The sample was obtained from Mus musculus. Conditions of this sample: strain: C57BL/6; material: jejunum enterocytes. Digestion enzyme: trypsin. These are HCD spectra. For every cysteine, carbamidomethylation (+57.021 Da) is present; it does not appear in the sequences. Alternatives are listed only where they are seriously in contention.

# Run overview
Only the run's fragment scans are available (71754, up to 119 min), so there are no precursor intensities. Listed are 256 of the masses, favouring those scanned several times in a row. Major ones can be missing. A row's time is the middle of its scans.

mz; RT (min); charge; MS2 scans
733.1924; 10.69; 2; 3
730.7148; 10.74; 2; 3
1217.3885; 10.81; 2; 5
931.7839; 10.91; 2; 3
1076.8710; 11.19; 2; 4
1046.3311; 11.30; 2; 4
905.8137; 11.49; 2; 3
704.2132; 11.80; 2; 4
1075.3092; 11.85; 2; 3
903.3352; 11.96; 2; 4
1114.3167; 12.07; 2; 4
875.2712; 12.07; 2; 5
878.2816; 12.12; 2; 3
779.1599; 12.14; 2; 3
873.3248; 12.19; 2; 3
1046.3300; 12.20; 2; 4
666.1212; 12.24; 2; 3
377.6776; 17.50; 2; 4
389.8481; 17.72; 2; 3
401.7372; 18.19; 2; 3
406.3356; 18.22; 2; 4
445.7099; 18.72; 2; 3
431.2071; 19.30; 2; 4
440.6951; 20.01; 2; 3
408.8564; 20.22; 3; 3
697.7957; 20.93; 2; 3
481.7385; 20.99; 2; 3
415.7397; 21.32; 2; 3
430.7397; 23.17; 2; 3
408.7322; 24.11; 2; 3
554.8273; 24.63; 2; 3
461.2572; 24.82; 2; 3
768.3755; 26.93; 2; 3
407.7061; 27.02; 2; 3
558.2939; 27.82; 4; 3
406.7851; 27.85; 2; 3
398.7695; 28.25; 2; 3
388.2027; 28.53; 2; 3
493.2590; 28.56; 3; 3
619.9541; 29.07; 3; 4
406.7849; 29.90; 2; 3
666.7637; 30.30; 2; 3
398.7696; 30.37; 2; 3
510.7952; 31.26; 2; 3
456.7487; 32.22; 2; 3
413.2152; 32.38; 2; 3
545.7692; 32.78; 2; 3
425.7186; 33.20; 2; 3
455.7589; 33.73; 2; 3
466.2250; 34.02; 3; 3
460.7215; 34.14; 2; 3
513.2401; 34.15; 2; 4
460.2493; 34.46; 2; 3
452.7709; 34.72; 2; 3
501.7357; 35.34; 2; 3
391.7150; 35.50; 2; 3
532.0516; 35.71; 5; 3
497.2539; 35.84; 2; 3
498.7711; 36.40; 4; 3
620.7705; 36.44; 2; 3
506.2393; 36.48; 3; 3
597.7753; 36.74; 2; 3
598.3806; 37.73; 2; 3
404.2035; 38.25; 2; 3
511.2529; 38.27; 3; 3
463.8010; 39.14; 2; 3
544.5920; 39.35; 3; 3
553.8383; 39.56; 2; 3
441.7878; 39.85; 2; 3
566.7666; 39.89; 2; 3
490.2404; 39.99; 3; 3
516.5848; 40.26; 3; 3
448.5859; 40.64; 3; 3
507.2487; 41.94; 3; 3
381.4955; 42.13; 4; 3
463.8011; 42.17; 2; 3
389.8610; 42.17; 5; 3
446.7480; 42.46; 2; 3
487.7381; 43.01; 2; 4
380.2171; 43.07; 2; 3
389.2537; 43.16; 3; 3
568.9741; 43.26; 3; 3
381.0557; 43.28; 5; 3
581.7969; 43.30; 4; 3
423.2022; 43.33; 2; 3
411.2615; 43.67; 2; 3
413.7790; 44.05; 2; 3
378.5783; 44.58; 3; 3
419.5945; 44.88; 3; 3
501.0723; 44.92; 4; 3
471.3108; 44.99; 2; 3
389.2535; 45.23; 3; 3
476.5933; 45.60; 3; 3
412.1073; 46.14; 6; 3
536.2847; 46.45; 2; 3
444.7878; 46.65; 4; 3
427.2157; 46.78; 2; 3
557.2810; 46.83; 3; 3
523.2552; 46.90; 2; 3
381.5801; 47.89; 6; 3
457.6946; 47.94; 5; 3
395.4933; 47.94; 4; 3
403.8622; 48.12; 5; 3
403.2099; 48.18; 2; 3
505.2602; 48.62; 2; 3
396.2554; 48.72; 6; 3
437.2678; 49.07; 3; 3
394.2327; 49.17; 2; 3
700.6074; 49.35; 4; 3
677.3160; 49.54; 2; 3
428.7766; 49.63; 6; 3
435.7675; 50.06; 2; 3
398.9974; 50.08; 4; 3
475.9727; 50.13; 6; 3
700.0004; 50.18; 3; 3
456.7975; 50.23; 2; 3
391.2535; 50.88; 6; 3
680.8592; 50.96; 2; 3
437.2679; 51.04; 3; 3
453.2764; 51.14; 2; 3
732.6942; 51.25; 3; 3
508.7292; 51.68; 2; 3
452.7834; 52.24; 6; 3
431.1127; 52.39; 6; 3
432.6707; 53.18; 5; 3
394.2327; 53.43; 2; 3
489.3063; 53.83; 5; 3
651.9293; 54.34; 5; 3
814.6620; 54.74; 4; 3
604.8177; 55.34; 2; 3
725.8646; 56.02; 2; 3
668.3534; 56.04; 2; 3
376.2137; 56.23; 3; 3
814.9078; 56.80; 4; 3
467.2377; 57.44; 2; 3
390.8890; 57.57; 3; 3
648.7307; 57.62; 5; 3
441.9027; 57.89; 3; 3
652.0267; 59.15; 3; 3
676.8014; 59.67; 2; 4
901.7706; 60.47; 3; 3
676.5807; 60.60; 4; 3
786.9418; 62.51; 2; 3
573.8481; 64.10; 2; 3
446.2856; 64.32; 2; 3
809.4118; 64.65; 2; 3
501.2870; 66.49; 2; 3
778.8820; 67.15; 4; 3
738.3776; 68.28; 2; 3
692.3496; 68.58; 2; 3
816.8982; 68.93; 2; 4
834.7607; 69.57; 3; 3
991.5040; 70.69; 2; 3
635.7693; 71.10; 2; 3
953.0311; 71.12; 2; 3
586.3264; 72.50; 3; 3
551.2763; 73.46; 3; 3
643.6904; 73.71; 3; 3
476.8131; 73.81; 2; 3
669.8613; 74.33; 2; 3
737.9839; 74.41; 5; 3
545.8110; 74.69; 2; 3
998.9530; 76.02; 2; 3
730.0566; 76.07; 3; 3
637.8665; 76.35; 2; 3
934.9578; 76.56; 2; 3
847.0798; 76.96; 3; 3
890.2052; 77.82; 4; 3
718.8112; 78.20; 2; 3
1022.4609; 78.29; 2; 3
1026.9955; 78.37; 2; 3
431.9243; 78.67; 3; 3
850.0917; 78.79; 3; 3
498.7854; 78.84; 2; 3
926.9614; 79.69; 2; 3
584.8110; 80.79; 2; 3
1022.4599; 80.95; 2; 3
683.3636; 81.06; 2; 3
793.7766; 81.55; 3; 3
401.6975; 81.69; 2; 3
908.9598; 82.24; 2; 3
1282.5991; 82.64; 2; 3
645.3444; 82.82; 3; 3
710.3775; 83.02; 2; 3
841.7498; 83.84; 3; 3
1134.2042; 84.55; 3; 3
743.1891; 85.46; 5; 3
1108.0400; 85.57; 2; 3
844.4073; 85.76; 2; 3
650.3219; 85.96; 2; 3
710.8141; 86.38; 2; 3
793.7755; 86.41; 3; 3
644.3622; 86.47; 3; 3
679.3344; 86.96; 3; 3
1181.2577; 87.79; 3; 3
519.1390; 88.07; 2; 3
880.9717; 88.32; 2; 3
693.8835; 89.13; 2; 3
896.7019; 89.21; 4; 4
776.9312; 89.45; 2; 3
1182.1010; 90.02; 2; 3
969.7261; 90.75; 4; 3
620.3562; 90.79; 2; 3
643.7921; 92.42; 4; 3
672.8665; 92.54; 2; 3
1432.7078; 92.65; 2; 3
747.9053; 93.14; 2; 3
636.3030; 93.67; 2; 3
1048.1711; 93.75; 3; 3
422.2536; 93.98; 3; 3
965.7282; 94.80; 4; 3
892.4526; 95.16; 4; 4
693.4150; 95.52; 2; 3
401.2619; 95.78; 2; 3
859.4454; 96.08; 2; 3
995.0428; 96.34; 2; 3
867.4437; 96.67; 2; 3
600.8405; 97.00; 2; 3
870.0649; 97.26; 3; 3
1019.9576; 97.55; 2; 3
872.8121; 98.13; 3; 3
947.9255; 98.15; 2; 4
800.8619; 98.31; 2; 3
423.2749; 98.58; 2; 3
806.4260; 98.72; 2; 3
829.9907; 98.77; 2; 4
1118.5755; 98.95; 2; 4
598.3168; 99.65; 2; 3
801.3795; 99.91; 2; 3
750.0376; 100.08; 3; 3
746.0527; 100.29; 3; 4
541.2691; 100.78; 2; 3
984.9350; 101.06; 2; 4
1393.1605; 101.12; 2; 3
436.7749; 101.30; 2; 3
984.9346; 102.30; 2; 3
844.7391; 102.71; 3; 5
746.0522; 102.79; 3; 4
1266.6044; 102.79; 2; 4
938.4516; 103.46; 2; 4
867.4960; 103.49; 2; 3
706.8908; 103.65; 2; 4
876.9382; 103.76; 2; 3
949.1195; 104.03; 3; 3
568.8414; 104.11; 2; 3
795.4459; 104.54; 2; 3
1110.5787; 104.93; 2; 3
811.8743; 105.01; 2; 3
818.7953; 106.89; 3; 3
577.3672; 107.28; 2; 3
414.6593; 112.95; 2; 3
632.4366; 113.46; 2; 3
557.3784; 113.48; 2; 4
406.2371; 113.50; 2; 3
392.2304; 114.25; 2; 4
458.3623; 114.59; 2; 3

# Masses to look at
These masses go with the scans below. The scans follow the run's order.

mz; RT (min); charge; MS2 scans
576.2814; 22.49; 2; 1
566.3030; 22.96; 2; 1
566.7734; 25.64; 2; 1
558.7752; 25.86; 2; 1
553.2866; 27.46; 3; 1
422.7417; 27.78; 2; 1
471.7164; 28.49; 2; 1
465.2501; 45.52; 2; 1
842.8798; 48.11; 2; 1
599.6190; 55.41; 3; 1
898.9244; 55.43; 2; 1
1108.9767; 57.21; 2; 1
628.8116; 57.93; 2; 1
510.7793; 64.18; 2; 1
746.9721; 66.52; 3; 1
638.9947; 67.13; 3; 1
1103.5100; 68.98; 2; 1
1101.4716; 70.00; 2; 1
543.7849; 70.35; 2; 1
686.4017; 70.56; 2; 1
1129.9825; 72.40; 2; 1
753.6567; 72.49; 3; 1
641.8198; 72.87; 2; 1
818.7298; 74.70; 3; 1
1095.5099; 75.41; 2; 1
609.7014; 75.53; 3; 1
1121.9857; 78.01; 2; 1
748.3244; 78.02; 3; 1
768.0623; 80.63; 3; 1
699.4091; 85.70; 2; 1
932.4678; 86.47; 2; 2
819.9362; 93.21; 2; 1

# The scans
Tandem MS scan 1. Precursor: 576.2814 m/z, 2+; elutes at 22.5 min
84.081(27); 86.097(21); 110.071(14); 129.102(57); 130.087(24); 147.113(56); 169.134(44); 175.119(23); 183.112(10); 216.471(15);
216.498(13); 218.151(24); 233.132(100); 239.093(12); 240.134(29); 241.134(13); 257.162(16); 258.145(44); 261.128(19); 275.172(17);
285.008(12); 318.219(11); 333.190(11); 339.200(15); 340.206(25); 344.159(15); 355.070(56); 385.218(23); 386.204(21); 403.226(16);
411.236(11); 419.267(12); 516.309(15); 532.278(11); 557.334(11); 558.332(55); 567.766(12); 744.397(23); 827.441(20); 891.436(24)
Rank 1: M[Oxidation]IM[Oxidation]NNIQQK (prob. 0.99)
Fragment annotation: {"a2": 233.132, "y1-18": 129.102, "y1": 147.113, "y2-17": 258.145, "Imm-K-17": 84.081, "y1-17": 130.087, "y7": 891.436, "y6": 744.397, "y3-18": 385.218, "y3-17": 386.204, "Imm-L/I": 86.097, "y7-64": 827.441, "b2": 261.128, "y2": 275.172, "y2-18": 257.162, "y3": 403.226, "y4": 516.309, "prec-17^2": 567.766}

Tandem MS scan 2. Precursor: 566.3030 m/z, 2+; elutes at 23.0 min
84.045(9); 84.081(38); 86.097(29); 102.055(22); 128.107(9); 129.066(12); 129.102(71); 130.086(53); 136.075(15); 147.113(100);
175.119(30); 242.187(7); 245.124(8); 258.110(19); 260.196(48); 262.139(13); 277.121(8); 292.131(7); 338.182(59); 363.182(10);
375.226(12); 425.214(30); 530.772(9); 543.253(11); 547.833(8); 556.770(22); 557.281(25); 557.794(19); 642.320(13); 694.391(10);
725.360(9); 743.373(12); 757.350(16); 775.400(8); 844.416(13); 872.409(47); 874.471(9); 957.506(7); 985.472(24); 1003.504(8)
Rank 1: none found

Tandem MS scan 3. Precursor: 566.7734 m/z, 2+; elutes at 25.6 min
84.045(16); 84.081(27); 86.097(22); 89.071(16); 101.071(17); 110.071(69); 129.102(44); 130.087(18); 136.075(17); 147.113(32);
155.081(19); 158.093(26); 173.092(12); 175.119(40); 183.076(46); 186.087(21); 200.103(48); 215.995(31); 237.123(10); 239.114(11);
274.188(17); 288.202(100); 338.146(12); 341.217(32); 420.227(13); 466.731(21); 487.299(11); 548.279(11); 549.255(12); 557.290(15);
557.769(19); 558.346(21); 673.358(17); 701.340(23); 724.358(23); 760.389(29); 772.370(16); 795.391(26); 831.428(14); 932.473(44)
Rank 1: [Acetyl]-SAHAGTYEVR (prob. 0.90)
Fragment annotation: {"Imm-H": 110.071, "b2-18": 183.076, "y8": 932.473, "y1": 175.119, "y7": 795.391, "y1-17": 158.093, "y6": 724.358, "y8^2": 466.731, "prec-18^2": 557.769, "y2": 274.188, "Imm-Y": 136.075, "Imm-E-18": 84.045, "b3": 338.146, "a2": 173.092, "y4-18": 548.279}

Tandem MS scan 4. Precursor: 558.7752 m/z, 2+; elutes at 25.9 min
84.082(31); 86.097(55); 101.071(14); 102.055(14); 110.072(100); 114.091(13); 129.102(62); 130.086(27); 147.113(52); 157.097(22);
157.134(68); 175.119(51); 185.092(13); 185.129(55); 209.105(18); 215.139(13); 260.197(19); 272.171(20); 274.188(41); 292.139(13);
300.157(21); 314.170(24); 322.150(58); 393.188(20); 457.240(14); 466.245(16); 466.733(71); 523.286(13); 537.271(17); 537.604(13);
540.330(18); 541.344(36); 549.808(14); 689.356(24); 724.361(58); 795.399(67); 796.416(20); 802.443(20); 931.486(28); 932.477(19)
Against scan 3, the neutral mass is about 16.00 Da lighter. Shared peaks include scan 3's y1, y2, y6, y7 and y8^2. Moved by the same mass: that scan's b3 to 322.150.
Rank 1: [Delta:H(2)C(2)]-SAHAGTYEVR (prob. 0.85)
Fragment annotation: {"Imm-H": 110.072, "y8^2": 466.733, "y7": 795.399, "y6": 724.361, "b3": 322.150, "y1": 175.119, "y2": 274.188, "a2": 157.097, "b4": 393.188, "int AH": 209.105, "Imm-E": 102.055, "b2": 185.092}

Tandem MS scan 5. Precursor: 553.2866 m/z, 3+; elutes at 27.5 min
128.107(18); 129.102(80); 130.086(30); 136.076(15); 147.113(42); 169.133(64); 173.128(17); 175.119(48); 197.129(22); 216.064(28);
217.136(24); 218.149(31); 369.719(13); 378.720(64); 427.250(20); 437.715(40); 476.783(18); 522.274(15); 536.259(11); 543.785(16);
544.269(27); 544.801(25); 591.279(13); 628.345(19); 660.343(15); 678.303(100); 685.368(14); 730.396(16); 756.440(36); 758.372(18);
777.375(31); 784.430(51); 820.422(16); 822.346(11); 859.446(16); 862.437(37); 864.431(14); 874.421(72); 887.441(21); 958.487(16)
Rank 1: RLDKDGVPVSSEAER (prob. 0.99)
Fragment annotation: {"y6": 678.303, "y8": 874.421, "b7": 784.430, "y1": 175.119, "y8^2": 437.715, "a7": 756.440, "y7": 777.375, "b5": 628.345, "b6": 685.368, "y5": 591.279}

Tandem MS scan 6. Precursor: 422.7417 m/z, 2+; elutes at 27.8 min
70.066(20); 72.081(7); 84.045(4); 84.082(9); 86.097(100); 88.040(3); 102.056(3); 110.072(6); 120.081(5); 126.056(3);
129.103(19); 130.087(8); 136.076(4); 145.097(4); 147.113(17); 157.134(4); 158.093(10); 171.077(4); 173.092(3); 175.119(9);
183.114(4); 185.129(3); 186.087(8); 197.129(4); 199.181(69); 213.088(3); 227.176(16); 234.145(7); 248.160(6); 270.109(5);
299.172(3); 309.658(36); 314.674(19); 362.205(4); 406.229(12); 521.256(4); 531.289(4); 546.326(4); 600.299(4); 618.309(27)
Rank 1: ILPDGTTK (prob. 0.85)
Fragment annotation: {"Imm-L/I": 86.097, "a2": 199.181, "y6^2": 309.658, "y6": 618.309, "Imm-P": 70.066, "y1-18": 129.103, "y1": 147.113, "b2": 227.176, "y4": 406.229, "Imm-K-17": 84.082, "y1-17": 130.087, "y2": 248.160, "int PDG": 270.109, "y5": 521.256, "y6-18": 600.299, "int PD": 213.088, "Imm-D": 88.040}

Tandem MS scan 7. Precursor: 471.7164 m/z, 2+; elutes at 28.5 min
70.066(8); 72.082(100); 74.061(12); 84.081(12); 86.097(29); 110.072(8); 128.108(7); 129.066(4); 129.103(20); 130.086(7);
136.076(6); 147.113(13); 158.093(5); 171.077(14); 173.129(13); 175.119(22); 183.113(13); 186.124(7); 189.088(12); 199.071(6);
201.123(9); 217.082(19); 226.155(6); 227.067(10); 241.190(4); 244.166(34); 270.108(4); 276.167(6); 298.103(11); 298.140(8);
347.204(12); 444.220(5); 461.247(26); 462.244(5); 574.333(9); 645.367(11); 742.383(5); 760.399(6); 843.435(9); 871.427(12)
Rank 1: TDTSMYPK (prob. 0.90)
Fragment annotation: {"y2": 244.166, "y1-18": 129.103, "b2": 217.082, "y1": 147.113, "a1": 74.061, "a2": 189.088, "Imm-K-17": 84.081, "Imm-P": 70.066, "y1-17": 130.086, "y2-18": 226.155, "b2-18": 199.071, "Imm-Y": 136.076}

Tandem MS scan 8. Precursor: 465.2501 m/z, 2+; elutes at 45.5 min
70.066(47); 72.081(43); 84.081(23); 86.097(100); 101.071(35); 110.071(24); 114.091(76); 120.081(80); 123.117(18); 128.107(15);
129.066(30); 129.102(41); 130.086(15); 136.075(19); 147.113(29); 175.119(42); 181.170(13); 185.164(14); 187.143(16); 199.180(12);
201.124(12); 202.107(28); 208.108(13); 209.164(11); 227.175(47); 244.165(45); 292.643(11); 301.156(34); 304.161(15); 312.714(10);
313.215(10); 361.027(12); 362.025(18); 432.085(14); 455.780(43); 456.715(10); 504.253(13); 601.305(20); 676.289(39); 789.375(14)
Rank 1: GADTDLLPK (prob. 0.90)
Fragment annotation: {"Imm-L/I": 86.097, "Imm-P": 70.066, "y2": 244.165, "y1-18": 129.102, "a2": 101.071, "b2": 129.066, "y1": 147.113, "Imm-K-17": 84.081, "y1-17": 130.086}

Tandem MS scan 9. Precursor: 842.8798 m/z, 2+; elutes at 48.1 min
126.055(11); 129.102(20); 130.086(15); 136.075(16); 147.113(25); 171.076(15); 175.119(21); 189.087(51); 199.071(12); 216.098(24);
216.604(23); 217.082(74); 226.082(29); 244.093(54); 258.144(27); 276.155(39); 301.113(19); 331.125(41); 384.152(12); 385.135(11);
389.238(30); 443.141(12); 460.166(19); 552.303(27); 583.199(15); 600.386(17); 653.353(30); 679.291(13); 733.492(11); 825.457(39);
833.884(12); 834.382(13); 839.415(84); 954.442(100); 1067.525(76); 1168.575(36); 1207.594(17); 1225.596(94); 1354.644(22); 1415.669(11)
Rank 1: SENEGTLDGETYIEK (prob. 0.99)
Fragment annotation: {"y8": 954.442, "y11": 1225.596, "y7": 839.415, "y9": 1067.525, "b2": 217.082, "int EN": 244.093, "a2": 189.087, "b3": 331.125, "y2": 276.155, "y10": 1168.575, "y5": 653.353, "y3": 389.238, "int EN-18": 226.082, "y2-18": 258.144, "y4": 552.303, "y1": 147.113, "int EN-28": 216.098, "y12": 1354.644, "y1-18": 129.102, "b4": 460.166, "int NEG": 301.113, "y11-18": 1207.594, "Imm-Y": 136.075, "y1-17": 130.086, "b2-18": 199.071, "b4-17": 443.141}

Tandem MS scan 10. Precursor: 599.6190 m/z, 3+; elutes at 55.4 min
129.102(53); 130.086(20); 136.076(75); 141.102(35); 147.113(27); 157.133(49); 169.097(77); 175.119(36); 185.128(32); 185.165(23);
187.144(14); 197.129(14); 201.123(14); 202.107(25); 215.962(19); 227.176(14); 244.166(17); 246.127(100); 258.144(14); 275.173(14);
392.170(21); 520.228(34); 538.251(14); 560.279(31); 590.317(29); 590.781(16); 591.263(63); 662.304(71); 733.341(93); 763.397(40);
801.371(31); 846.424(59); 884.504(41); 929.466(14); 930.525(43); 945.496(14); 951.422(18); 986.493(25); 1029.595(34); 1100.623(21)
Rank 1: AIESQCYVIAAAQCGR (prob. 0.99)
Fragment annotation: {"y7": 733.341, "Imm-Y": 136.076, "y6": 662.304, "y5": 591.263, "y8": 846.424, "a2": 157.133, "y1": 175.119, "y4": 520.228, "b2": 185.128, "y3": 392.170, "b8": 951.422, "y9": 945.496}

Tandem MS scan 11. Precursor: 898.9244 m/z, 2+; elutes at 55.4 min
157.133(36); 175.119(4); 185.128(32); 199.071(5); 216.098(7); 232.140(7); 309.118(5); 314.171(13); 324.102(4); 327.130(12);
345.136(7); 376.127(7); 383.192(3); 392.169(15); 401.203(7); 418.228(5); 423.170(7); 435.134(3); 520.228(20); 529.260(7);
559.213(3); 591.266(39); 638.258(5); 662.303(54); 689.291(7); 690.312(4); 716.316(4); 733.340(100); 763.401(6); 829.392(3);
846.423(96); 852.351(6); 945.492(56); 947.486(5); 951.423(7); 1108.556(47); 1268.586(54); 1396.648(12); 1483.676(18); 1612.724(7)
The same neutral mass as scan 10, at another charge and at about the same time. Shared peaks include that scan's y1, y3, y4, y5, y6, y7, y8 and y9.
Rank 1: AIESQCYVIAAAQCGR (prob. 0.99)
Fragment annotation: {"y7": 733.340, "y8": 846.423, "y9": 945.492, "y6": 662.303, "y11": 1268.586, "y10": 1108.556, "y5": 591.266, "a2": 157.133, "b2": 185.128, "y4": 520.228, "y13": 1483.676, "y3": 392.169, "b3": 314.171, "y12": 1396.648, "int SQ": 216.098, "b8": 951.423, "b5": 529.260, "b6": 689.291, "y14": 1612.724, "y2": 232.140, "int CYV": 423.170, "int SQC": 376.127, "b4": 401.203, "b7": 852.351, "int CY": 324.102, "y12-17^2": 690.312, "y7-17": 716.316, "y1": 175.119, "b4-18": 383.192, "y8-17": 829.392}

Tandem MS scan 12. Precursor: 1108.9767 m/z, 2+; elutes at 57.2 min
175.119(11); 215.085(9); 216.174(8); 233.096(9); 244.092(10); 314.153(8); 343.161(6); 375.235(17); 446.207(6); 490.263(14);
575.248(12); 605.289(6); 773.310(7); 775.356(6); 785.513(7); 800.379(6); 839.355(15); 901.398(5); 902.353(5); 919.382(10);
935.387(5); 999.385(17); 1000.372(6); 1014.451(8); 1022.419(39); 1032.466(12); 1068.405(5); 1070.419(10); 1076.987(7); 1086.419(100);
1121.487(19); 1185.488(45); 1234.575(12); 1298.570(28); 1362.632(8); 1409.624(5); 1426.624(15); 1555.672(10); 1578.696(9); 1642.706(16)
Rank 1: MTVNESEQLVSCSM[Oxidation]DDTVR (prob. 0.99)
Fragment annotation: {"y9": 1086.419, "y10": 1185.488, "y9-64": 1022.419, "y11": 1298.570, "y10-64": 1121.487, "y8": 999.385, "y3": 375.235, "y14": 1642.706, "y7": 839.355, "y12": 1426.624, "y4": 490.263, "b5": 575.248, "b9": 1032.466, "y11-64": 1234.575, "y1": 175.119, "y13": 1555.672, "b8": 919.382, "int NE": 244.092, "b2": 233.096, "b2-18": 215.085, "y12-64": 1362.632, "b9-18": 1014.451, "b3-18": 314.153, "b7-18": 773.310, "b4": 446.207, "y5": 605.289, "y7-64": 775.356, "int VNE": 343.161, "y8-64": 935.387, "b8-17": 902.353, "y9-18": 1068.405}

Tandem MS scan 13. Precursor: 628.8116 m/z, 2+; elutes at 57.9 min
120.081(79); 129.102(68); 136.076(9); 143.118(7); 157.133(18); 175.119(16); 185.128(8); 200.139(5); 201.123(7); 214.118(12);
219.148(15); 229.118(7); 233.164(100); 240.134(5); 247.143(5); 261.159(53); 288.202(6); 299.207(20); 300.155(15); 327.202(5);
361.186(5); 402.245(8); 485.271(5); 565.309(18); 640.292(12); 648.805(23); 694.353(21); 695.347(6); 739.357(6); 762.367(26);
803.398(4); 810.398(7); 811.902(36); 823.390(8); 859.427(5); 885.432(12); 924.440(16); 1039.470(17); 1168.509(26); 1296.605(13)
Rank 1: ALDFAVSEYNK (prob. 0.99)
Fragment annotation: {"Imm-F": 120.081, "y1-18": 129.102, "a2": 157.133, "b3": 300.155, "y5": 640.292, "Imm-Y": 136.076, "b2": 185.128, "y7": 810.398, "y6": 739.357}
Probably co-isolated: IFVGGIKEDTEEYNLR, 3+, precursor 628.32. Ions: y1 175.119, b2 261.159, y2 288.202, y3 402.245, y4 565.309, y5 694.353, y6 823.390, y7 924.440, y8 1039.470, y9 1168.509, y10 1296.605

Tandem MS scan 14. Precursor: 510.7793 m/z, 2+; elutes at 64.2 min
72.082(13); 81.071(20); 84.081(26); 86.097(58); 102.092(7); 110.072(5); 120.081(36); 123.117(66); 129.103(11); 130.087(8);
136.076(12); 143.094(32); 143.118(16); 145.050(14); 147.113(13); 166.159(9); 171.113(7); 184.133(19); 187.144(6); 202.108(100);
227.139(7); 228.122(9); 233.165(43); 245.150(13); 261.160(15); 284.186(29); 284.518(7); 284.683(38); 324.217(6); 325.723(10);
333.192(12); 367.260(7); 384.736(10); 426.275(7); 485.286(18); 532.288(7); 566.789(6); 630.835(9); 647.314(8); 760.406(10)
Rank 1: IFIDAQWK (prob. 0.99)
Fragment annotation: {"Imm-L/I": 86.097, "a2": 233.165, "Imm-F": 120.081, "Imm-K-17": 84.081, "b2": 261.160, "y1": 147.113, "y2": 333.192, "y1-18": 129.103, "y6": 760.406, "y5": 647.314, "y1-17": 130.087, "y4": 532.288}

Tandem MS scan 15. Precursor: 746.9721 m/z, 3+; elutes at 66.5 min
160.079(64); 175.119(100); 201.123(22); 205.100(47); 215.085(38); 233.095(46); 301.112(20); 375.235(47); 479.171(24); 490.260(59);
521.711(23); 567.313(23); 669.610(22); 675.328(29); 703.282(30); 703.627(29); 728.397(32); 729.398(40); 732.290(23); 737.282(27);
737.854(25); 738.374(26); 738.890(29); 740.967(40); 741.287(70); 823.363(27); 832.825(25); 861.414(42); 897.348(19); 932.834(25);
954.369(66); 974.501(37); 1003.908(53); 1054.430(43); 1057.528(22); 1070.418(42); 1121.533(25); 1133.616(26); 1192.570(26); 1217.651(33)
Relative to scan 12, this peptide measures about 21.96 Da heavier. Shared peaks include scan 12's b2, y1, y3 and y4.
Rank 1: MTVNESEQLVSCSMDDTVR plus a calcium ion in place of two protons (+37.947 Da), site not determined (prob. 0.90)
Fragment annotation: {"y1": 175.119, "prec-17^3": 741.287, "y16^2": 954.369, "y4": 490.260, "y17^2": 1003.908, "a2": 205.100, "y3": 375.235, "b2": 233.095, "y18^2": 1054.430, "b9": 1070.418, "prec-18^3": 740.967, "b2-18": 215.085, "y7": 823.363, "y14^2": 832.825, "y17^3": 669.610, "int TV": 201.123, "y15^2": 897.348}

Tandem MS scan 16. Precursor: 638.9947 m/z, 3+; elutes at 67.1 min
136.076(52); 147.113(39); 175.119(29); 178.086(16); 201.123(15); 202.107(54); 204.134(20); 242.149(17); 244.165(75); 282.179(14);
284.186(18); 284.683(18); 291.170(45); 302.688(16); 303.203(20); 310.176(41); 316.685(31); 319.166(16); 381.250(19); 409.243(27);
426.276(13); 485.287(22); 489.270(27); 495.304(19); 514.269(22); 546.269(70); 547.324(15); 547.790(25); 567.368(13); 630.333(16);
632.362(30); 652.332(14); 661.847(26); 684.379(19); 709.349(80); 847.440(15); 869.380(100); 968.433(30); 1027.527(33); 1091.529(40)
Rank 1: no peptide assigned

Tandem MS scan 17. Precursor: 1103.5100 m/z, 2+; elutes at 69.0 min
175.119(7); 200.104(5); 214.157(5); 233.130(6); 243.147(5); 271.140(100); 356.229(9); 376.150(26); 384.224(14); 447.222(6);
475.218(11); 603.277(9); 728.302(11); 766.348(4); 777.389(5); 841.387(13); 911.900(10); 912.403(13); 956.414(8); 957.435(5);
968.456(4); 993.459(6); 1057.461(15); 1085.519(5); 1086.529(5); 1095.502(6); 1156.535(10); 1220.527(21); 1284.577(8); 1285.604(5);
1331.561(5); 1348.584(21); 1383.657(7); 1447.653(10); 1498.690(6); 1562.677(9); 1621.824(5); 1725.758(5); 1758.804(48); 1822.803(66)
Rank 1: AAQIPYDVQYTDINYM[Oxidation]ER (prob. 0.99)
Fragment annotation: {"b3": 271.140, "y14": 1822.803, "y14-64": 1758.804, "int PYD": 376.150, "y9": 1220.527, "y10": 1348.584, "y8": 1057.461, "b4": 384.224, "y14^2 M+1": 912.403, "y6": 841.387, "int PYDV": 475.218, "y5": 728.302, "y11": 1447.653, "y14^2": 911.900, "int PYDVQ": 603.277, "a4": 356.229, "y12": 1562.677, "y10-64": 1284.577, "y7": 956.414, "y11-64": 1383.657, "y1": 175.119, "y8-64": 993.459, "y12-64": 1498.690, "y10-17": 1331.561, "a3": 243.147, "y6-64": 777.389, "int AQ": 200.104}

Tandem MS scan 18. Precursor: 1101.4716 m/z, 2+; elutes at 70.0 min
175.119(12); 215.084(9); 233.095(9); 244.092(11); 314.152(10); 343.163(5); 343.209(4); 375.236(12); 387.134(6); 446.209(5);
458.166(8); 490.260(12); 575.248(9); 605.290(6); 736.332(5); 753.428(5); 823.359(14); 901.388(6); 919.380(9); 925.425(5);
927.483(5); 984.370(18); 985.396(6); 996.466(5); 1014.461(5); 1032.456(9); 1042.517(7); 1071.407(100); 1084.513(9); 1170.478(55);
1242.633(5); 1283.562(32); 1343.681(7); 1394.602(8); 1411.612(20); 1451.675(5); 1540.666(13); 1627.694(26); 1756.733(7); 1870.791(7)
Rank 1: unidentified

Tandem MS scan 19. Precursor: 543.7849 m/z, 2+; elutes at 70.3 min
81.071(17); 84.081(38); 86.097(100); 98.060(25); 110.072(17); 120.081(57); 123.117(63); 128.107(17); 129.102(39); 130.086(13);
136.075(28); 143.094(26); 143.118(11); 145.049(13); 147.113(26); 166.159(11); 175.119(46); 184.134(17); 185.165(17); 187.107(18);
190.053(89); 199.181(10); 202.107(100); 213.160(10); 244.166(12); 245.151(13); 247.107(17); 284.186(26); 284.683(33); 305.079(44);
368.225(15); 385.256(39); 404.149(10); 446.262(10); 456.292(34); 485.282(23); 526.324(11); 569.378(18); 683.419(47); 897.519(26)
Rank 1: [Acetyl]-M[Oxidation]DVNLAPLR (prob. 0.99)
Fragment annotation: {"Imm-L/I": 86.097, "b1": 190.053, "y6": 683.419, "y1": 175.119, "b2": 305.079, "y3": 385.256, "y4": 456.292, "y8": 897.519, "y5": 569.378, "y3-17": 368.225, "b3": 404.149}

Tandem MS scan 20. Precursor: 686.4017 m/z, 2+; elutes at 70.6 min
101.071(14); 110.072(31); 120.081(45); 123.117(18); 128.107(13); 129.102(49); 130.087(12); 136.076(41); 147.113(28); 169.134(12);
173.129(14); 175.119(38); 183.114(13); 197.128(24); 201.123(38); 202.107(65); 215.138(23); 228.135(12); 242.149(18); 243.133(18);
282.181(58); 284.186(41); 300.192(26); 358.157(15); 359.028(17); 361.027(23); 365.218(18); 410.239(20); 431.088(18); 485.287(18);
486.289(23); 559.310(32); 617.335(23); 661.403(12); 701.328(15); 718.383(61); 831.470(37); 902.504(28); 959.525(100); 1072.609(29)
Rank 1: LSVLGAITSVQQR (prob. 0.99)
Fragment annotation: {"y9": 959.525, "y6": 718.383, "b3-18": 282.181, "y1": 175.119, "b2": 201.123, "y7": 831.470, "y10": 1072.609, "y8": 902.504, "b3": 300.192, "int IT-18": 197.128, "y5": 617.335, "int IT": 215.138, "int LGA": 242.149, "a2": 173.129, "Imm-Q": 101.071, "b2-18": 183.114, "int VQ": 228.135}

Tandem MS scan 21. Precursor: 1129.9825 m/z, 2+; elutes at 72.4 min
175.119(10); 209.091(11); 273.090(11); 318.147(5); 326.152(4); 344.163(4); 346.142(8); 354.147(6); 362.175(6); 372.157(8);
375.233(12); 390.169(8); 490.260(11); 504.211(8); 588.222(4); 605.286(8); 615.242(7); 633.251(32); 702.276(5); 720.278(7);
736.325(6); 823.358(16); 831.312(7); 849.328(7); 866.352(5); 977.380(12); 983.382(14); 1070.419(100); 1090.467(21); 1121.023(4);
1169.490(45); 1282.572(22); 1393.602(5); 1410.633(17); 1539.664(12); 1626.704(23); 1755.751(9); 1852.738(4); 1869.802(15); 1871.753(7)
Against scan 12, the neutral mass is about 42.01 Da heavier. The peaks in common include that scan's y1, y3, y4 and y5.
Rank 1: [Acetyl]-M[Oxidation]TVNESEQLVSCSMDDTVR (prob. 0.75)
Fragment annotation: {"y9": 1070.419, "y10": 1169.490, "b5": 633.251, "y14": 1626.704, "y11": 1282.572, "b9": 1090.467, "y12": 1410.633, "y7": 823.358, "y16": 1869.802, "y8": 983.382, "y13": 1539.664, "y3": 375.233, "b8": 977.380, "b2-18": 273.090, "y4": 490.260, "y1": 175.119, "y15": 1755.751, "b4": 504.211, "y5": 605.286, "b3": 390.169, "b3-18": 372.157, "b7": 849.328, "b5-18": 615.242, "b6": 720.278, "b7-18": 831.312, "a3": 362.175, "y6": 736.325, "y12-17": 1393.602, "b6-18": 702.276}

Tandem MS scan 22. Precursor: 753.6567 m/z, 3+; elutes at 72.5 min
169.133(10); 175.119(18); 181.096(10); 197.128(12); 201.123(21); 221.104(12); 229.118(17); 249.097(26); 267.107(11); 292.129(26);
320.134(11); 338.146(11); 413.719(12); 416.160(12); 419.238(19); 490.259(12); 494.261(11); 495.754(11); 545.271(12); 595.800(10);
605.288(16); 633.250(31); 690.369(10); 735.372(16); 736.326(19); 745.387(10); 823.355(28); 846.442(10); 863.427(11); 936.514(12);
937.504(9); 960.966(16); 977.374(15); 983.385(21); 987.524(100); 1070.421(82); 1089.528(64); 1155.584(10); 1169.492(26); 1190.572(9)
Relative to scan 12, this peptide measures about 42.01 Da heavier. Shared peaks include scan 12's y1, y4 and y5.
Rank 1: [Acetyl]-M[Oxidation]TVNESEQLVSCSMDDTVR (prob. 0.80)
Fragment annotation: {"y9": 1070.421, "b5": 633.250, "y7": 823.355, "y10": 1169.492, "y8": 983.385, "y6": 736.326, "y1": 175.119, "y5": 605.288, "b8": 977.374, "y4": 490.259}

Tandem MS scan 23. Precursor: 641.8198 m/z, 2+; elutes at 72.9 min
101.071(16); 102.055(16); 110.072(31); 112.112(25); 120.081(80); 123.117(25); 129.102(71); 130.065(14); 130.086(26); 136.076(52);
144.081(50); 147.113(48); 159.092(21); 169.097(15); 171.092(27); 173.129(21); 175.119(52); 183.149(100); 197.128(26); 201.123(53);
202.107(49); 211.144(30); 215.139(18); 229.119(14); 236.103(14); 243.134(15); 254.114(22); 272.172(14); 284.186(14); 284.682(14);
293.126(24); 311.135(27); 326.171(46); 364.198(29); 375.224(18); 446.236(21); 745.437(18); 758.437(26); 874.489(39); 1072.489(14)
Rank 1: [Delta:H(2)C(2)]-ALDFAVSEYNK (prob. 0.25)
Fragment annotation: {"a2": 183.149, "Imm-F": 120.081, "y1-18": 129.102, "Imm-Y": 136.076, "y1": 147.113, "b3": 326.171, "b2": 211.144, "y1-17": 130.086, "Imm-E": 102.055, "y9": 1072.489}

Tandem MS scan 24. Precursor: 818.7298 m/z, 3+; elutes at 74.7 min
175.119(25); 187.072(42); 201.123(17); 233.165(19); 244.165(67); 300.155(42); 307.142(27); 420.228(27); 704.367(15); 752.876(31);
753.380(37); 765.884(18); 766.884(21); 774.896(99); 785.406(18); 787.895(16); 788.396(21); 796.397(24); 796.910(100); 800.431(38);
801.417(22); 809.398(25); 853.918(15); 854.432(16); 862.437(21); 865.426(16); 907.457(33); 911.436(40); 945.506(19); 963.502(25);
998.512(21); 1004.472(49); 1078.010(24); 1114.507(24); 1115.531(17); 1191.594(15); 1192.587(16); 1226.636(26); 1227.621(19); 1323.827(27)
Rank 1: GELFWDDGQSKDLTTNNILCK (prob. 0.90)
Fragment annotation: {"y17^2": 1004.472, "b2": 187.072, "b3": 300.155, "y16^2": 911.436, "y3": 420.228, "y2": 307.142, "y8": 963.502, "y18^2": 1078.010, "y14^2": 796.397, "y14-17^2 M+1": 788.396, "y7": 862.437, "y14-17^2": 787.895, "y10": 1191.594, "y15^2": 853.918}

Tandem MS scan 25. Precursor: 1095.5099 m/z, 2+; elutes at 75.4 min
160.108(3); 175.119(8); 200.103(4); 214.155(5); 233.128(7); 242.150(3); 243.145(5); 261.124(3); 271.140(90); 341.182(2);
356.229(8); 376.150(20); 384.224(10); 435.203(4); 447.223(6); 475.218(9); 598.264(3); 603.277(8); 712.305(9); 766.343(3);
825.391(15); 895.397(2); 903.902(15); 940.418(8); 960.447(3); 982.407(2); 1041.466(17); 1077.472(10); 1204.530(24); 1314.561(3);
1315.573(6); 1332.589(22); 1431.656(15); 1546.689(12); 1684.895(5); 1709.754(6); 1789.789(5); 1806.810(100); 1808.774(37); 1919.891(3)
Against scan 17, this peptide measures about 16.00 Da lighter. Recurring here: that scan's b3, b4 and y1. Shifted by that mass: scan 17's y5 to 712.305, y6 to 825.391, y7 to 940.418, y8 to 1041.466, y9 to 1204.530.
Rank 1: AAQIPYDVQYTDINYMER (prob. 0.99)
Fragment annotation: {"y14": 1806.810, "b3": 271.140, "y9": 1204.530, "y10": 1332.589, "int PYD": 376.150, "y8": 1041.466, "y11": 1431.656, "y6": 825.391, "y14^2": 903.902, "y12": 1546.689, "b4": 384.224, "y5": 712.305, "int PYDV": 475.218, "y1": 175.119, "int PYDVQ": 603.277, "a4": 356.229, "y7": 940.418, "int PY-28": 233.128, "y10-17": 1315.573, "y13": 1709.754, "a3": 243.145, "int QI-28": 214.155, "y3": 435.203, "int AQ": 200.103, "y15": 1919.891, "int PYDVQY": 766.343, "int PY": 261.124, "y15^2": 960.447, "y4": 598.264, "int QI": 242.150, "y14-17^2": 895.397}

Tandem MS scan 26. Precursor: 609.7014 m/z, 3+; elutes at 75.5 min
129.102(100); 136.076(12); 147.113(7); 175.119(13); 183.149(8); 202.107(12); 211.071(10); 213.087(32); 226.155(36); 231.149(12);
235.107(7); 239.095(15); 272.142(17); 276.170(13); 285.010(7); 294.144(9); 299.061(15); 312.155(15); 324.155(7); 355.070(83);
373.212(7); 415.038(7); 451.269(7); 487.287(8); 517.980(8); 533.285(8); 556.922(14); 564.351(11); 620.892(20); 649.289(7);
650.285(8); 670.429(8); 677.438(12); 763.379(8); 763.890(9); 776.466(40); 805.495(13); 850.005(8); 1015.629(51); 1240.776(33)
Rank 1: KFPDVPKPLQILYIR (prob. 0.99)
Fragment annotation: {"y8": 1015.629, "y13^2": 776.466, "y10": 1240.776, "y10^2": 620.892, "int PDV": 312.155, "y1": 175.119, "b2": 276.170, "y6": 805.495, "Imm-Y": 136.076, "y5": 677.438, "y4": 564.351, "y11^2": 670.429, "y13^3": 517.980, "y14^2": 850.005, "y3": 451.269}

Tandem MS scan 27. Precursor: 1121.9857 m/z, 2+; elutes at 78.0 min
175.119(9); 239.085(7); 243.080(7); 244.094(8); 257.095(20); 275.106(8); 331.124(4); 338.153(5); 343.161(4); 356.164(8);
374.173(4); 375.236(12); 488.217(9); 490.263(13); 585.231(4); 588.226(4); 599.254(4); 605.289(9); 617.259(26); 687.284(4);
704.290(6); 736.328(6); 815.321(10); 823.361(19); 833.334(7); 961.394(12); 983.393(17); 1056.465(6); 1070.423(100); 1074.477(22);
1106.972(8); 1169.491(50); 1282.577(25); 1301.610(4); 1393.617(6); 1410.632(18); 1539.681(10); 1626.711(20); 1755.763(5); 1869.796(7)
Compared with scan 12, the neutral mass is about 26.02 Da heavier. Recurring here: scan 12's y1, y3, y4 and y5.
Rank 1: [Delta:H(2)C(2)]-M[Oxidation]TVNESEQLVSCSMDDTVR (prob. 0.70)
Fragment annotation: {"y9": 1070.423, "y10": 1169.491, "b5": 617.259, "y11": 1282.577, "b9": 1074.477, "y14": 1626.711, "b2-18": 257.095, "y7": 823.361, "y12": 1410.632, "y8": 983.393, "y4": 490.263, "b8": 961.394, "y3": 375.236, "y13": 1539.681, "b7-18": 815.321, "y1": 175.119, "y5": 605.289, "b4": 488.217, "b3-18": 356.164, "b2": 275.106, "int NE": 244.094, "y16": 1869.796, "b7": 833.334, "y12-17": 1393.617, "b9-18": 1056.465, "b6": 704.290, "y6": 736.328, "y15": 1755.763, "b3": 374.173, "int NES": 331.124, "int VNE": 343.161, "b5-18": 599.254}

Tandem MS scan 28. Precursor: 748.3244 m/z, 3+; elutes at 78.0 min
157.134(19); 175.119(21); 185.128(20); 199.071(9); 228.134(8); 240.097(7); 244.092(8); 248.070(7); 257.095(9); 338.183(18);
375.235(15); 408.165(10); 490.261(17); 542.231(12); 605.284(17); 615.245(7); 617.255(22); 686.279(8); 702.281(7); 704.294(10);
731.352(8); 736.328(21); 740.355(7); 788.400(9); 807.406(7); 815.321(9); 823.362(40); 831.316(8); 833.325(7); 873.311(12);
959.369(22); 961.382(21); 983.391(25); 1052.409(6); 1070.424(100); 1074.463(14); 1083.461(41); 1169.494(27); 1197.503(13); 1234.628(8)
Compared with scan 15, the neutral mass is about 4.06 Da heavier. Shared peaks include scan 15's y1, y3, y4 and y7. Shifted by that mass: that scan's b9 to 1074.463.
Rank 1: [Acetyl]-MTVNESEQLVSCSMDDTVR (prob. 0.85)
Fragment annotation: {"y9": 1070.424, "y7": 823.362, "y10": 1169.494, "y8": 983.391, "b5": 617.255, "y6": 736.328, "y1": 175.119, "b8": 961.382, "y4": 490.261, "y5": 605.284, "y3": 375.235, "b9": 1074.463, "b6": 704.294, "b2-18": 257.095, "b7-18": 815.321, "int NE": 244.092, "b6-18": 686.279, "b7": 833.325, "int SC": 248.070, "y9-18": 1052.409}

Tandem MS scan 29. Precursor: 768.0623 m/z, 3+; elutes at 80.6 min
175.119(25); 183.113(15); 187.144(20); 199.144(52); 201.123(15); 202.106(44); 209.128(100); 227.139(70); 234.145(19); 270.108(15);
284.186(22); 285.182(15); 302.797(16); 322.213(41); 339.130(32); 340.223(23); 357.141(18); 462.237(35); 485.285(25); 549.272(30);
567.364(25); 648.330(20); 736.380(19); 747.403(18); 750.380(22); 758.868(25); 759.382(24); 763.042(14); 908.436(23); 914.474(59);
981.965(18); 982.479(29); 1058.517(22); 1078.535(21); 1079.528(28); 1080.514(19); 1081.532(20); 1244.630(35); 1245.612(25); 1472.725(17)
Rank 1: [Delta:H(2)C(2)]-VTIFGESAGGISVSSHVVSPMSK (prob. 0.85)
Fragment annotation: {"b2-18": 209.128, "b2": 227.139, "a2": 199.144, "b3-18": 322.213, "y4": 462.237, "b13": 1244.630, "y5": 549.272, "y19^2": 908.436, "b3": 340.223, "y10": 1058.517, "b22^2": 1078.535, "y6": 648.330, "y15^2": 736.380, "y2": 234.145, "y22-17^2": 1080.514, "y20^2": 981.965, "y7": 747.403, "int IS-18": 183.113, "int IS": 201.123}

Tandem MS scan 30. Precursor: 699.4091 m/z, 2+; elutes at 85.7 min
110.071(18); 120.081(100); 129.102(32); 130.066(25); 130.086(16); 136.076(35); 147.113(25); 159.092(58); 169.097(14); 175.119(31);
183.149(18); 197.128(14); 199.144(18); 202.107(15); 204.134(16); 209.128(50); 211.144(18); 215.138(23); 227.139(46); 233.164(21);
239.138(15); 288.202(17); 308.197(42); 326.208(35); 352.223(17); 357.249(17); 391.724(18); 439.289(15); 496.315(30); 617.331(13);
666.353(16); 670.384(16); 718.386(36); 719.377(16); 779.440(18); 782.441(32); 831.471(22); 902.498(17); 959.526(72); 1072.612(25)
Relative to scan 20, this peptide measures about 26.01 Da heavier. Recurring here: that scan's y1, y5, y6, y7, y8, y9 and y10. Shifted by that mass: that scan's b2 to 227.139, b3 to 326.208.
Rank 1: [Delta:H(2)C(2)]-LSVLGAITSVQQR (prob. 0.85)
Fragment annotation: {"y9": 959.526, "b2-18": 209.128, "b2": 227.139, "b3-18": 308.197, "y6": 718.386, "b3": 326.208, "y1": 175.119, "b5": 496.315, "y10": 1072.612, "int IT": 215.138, "y7": 831.471, "a2": 199.144, "y8": 902.498, "b4": 439.289, "int IT-18": 197.128, "y5": 617.331}

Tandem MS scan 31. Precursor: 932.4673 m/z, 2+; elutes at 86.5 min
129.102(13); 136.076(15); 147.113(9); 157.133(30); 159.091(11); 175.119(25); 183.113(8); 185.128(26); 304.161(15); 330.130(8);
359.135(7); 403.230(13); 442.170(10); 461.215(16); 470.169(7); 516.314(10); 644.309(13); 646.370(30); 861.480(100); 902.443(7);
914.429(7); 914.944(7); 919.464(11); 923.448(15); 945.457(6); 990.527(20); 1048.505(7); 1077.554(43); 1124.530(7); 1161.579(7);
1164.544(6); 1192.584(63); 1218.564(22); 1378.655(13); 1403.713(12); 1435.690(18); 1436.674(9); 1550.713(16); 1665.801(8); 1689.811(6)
Rank 1: [Acetyl]-RFDEILEASDGIMVAR (prob. 0.35)
Fragment annotation: {"y6": 646.370, "y1": 175.119, "b10": 1218.564, "b3": 461.215, "prec-18^2": 923.448, "y13": 1403.713, "y9": 919.464, "y15": 1665.801, "y10": 1048.505, "y11": 1161.579, "y9-17": 902.443, "b7": 945.457, "b15": 1689.811}

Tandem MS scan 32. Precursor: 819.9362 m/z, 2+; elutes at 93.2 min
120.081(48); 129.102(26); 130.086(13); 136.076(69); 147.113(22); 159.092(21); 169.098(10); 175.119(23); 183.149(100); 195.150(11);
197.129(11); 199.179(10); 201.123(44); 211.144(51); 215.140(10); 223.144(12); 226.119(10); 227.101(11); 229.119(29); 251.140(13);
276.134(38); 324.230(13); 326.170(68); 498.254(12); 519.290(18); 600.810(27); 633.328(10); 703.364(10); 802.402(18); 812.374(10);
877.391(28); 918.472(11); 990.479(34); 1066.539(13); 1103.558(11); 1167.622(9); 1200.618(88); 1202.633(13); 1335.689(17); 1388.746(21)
Rank 1: DLPIPIITYDTYSK (prob. 0.99)
Fragment annotation: {"int LP-28": 183.149, "y10": 1200.618, "Imm-Y": 136.076, "b3": 326.170, "int LP": 211.144, "a2": 201.123, "y8": 990.479, "b2": 229.119, "y7": 877.391, "y10^2": 600.810, "y1-18": 129.102, "y1": 147.113, "int LPI": 324.230, "y1-17": 130.086, "y4": 498.254, "int IT-18": 197.129, "y9": 1103.558, "int PIITYD": 703.364, "int IT": 215.140}

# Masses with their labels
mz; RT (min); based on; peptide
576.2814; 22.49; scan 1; M[Oxidation]IM[Oxidation]NNIQQK
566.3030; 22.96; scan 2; unlabelled
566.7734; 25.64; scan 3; [Acetyl]-SAHAGTYEVR
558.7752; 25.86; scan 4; [Delta:H(2)C(2)]-SAHAGTYEVR
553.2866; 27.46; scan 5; RLDKDGVPVSSEAER
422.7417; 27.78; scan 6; ILPDGTTK
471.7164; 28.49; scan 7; TDTSMYPK
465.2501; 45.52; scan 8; GADTDLLPK
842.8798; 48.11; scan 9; SENEGTLDGETYIEK
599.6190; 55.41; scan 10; AIESQCYVIAAAQCGR
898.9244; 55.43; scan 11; AIESQCYVIAAAQCGR
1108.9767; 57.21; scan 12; MTVNESEQLVSCSM[Oxidation]DDTVR
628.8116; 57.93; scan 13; ALDFAVSEYNK
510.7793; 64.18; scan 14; IFIDAQWK
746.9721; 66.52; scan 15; MTVNESEQLVSCSMDDTVR and a calcium ion in place of two protons (+37.947 Da), position not fixed by the fragments
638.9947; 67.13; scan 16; unlabelled
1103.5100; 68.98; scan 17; AAQIPYDVQYTDINYM[Oxidation]ER
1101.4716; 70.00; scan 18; unlabelled
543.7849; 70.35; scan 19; [Acetyl]-M[Oxidation]DVNLAPLR
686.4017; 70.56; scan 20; LSVLGAITSVQQR
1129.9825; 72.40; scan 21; [Acetyl]-M[Oxidation]TVNESEQLVSCSMDDTVR (uncertain)
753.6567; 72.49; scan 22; [Acetyl]-M[Oxidation]TVNESEQLVSCSMDDTVR (uncertain)
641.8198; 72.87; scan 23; [Delta:H(2)C(2)]-ALDFAVSEYNK (only a guess)
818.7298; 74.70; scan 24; GELFWDDGQSKDLTTNNILCK
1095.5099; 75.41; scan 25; AAQIPYDVQYTDINYMER
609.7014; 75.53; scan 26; KFPDVPKPLQILYIR
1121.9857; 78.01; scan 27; [Delta:H(2)C(2)]-M[Oxidation]TVNESEQLVSCSMDDTVR (uncertain)
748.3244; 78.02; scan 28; [Acetyl]-MTVNESEQLVSCSMDDTVR
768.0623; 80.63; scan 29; [Delta:H(2)C(2)]-VTIFGESAGGISVSSHVVSPMSK
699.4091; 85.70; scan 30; [Delta:H(2)C(2)]-LSVLGAITSVQQR
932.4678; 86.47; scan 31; [Acetyl]-RFDEILEASDGIMVAR (only a guess)
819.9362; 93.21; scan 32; DLPIPIITYDTYSK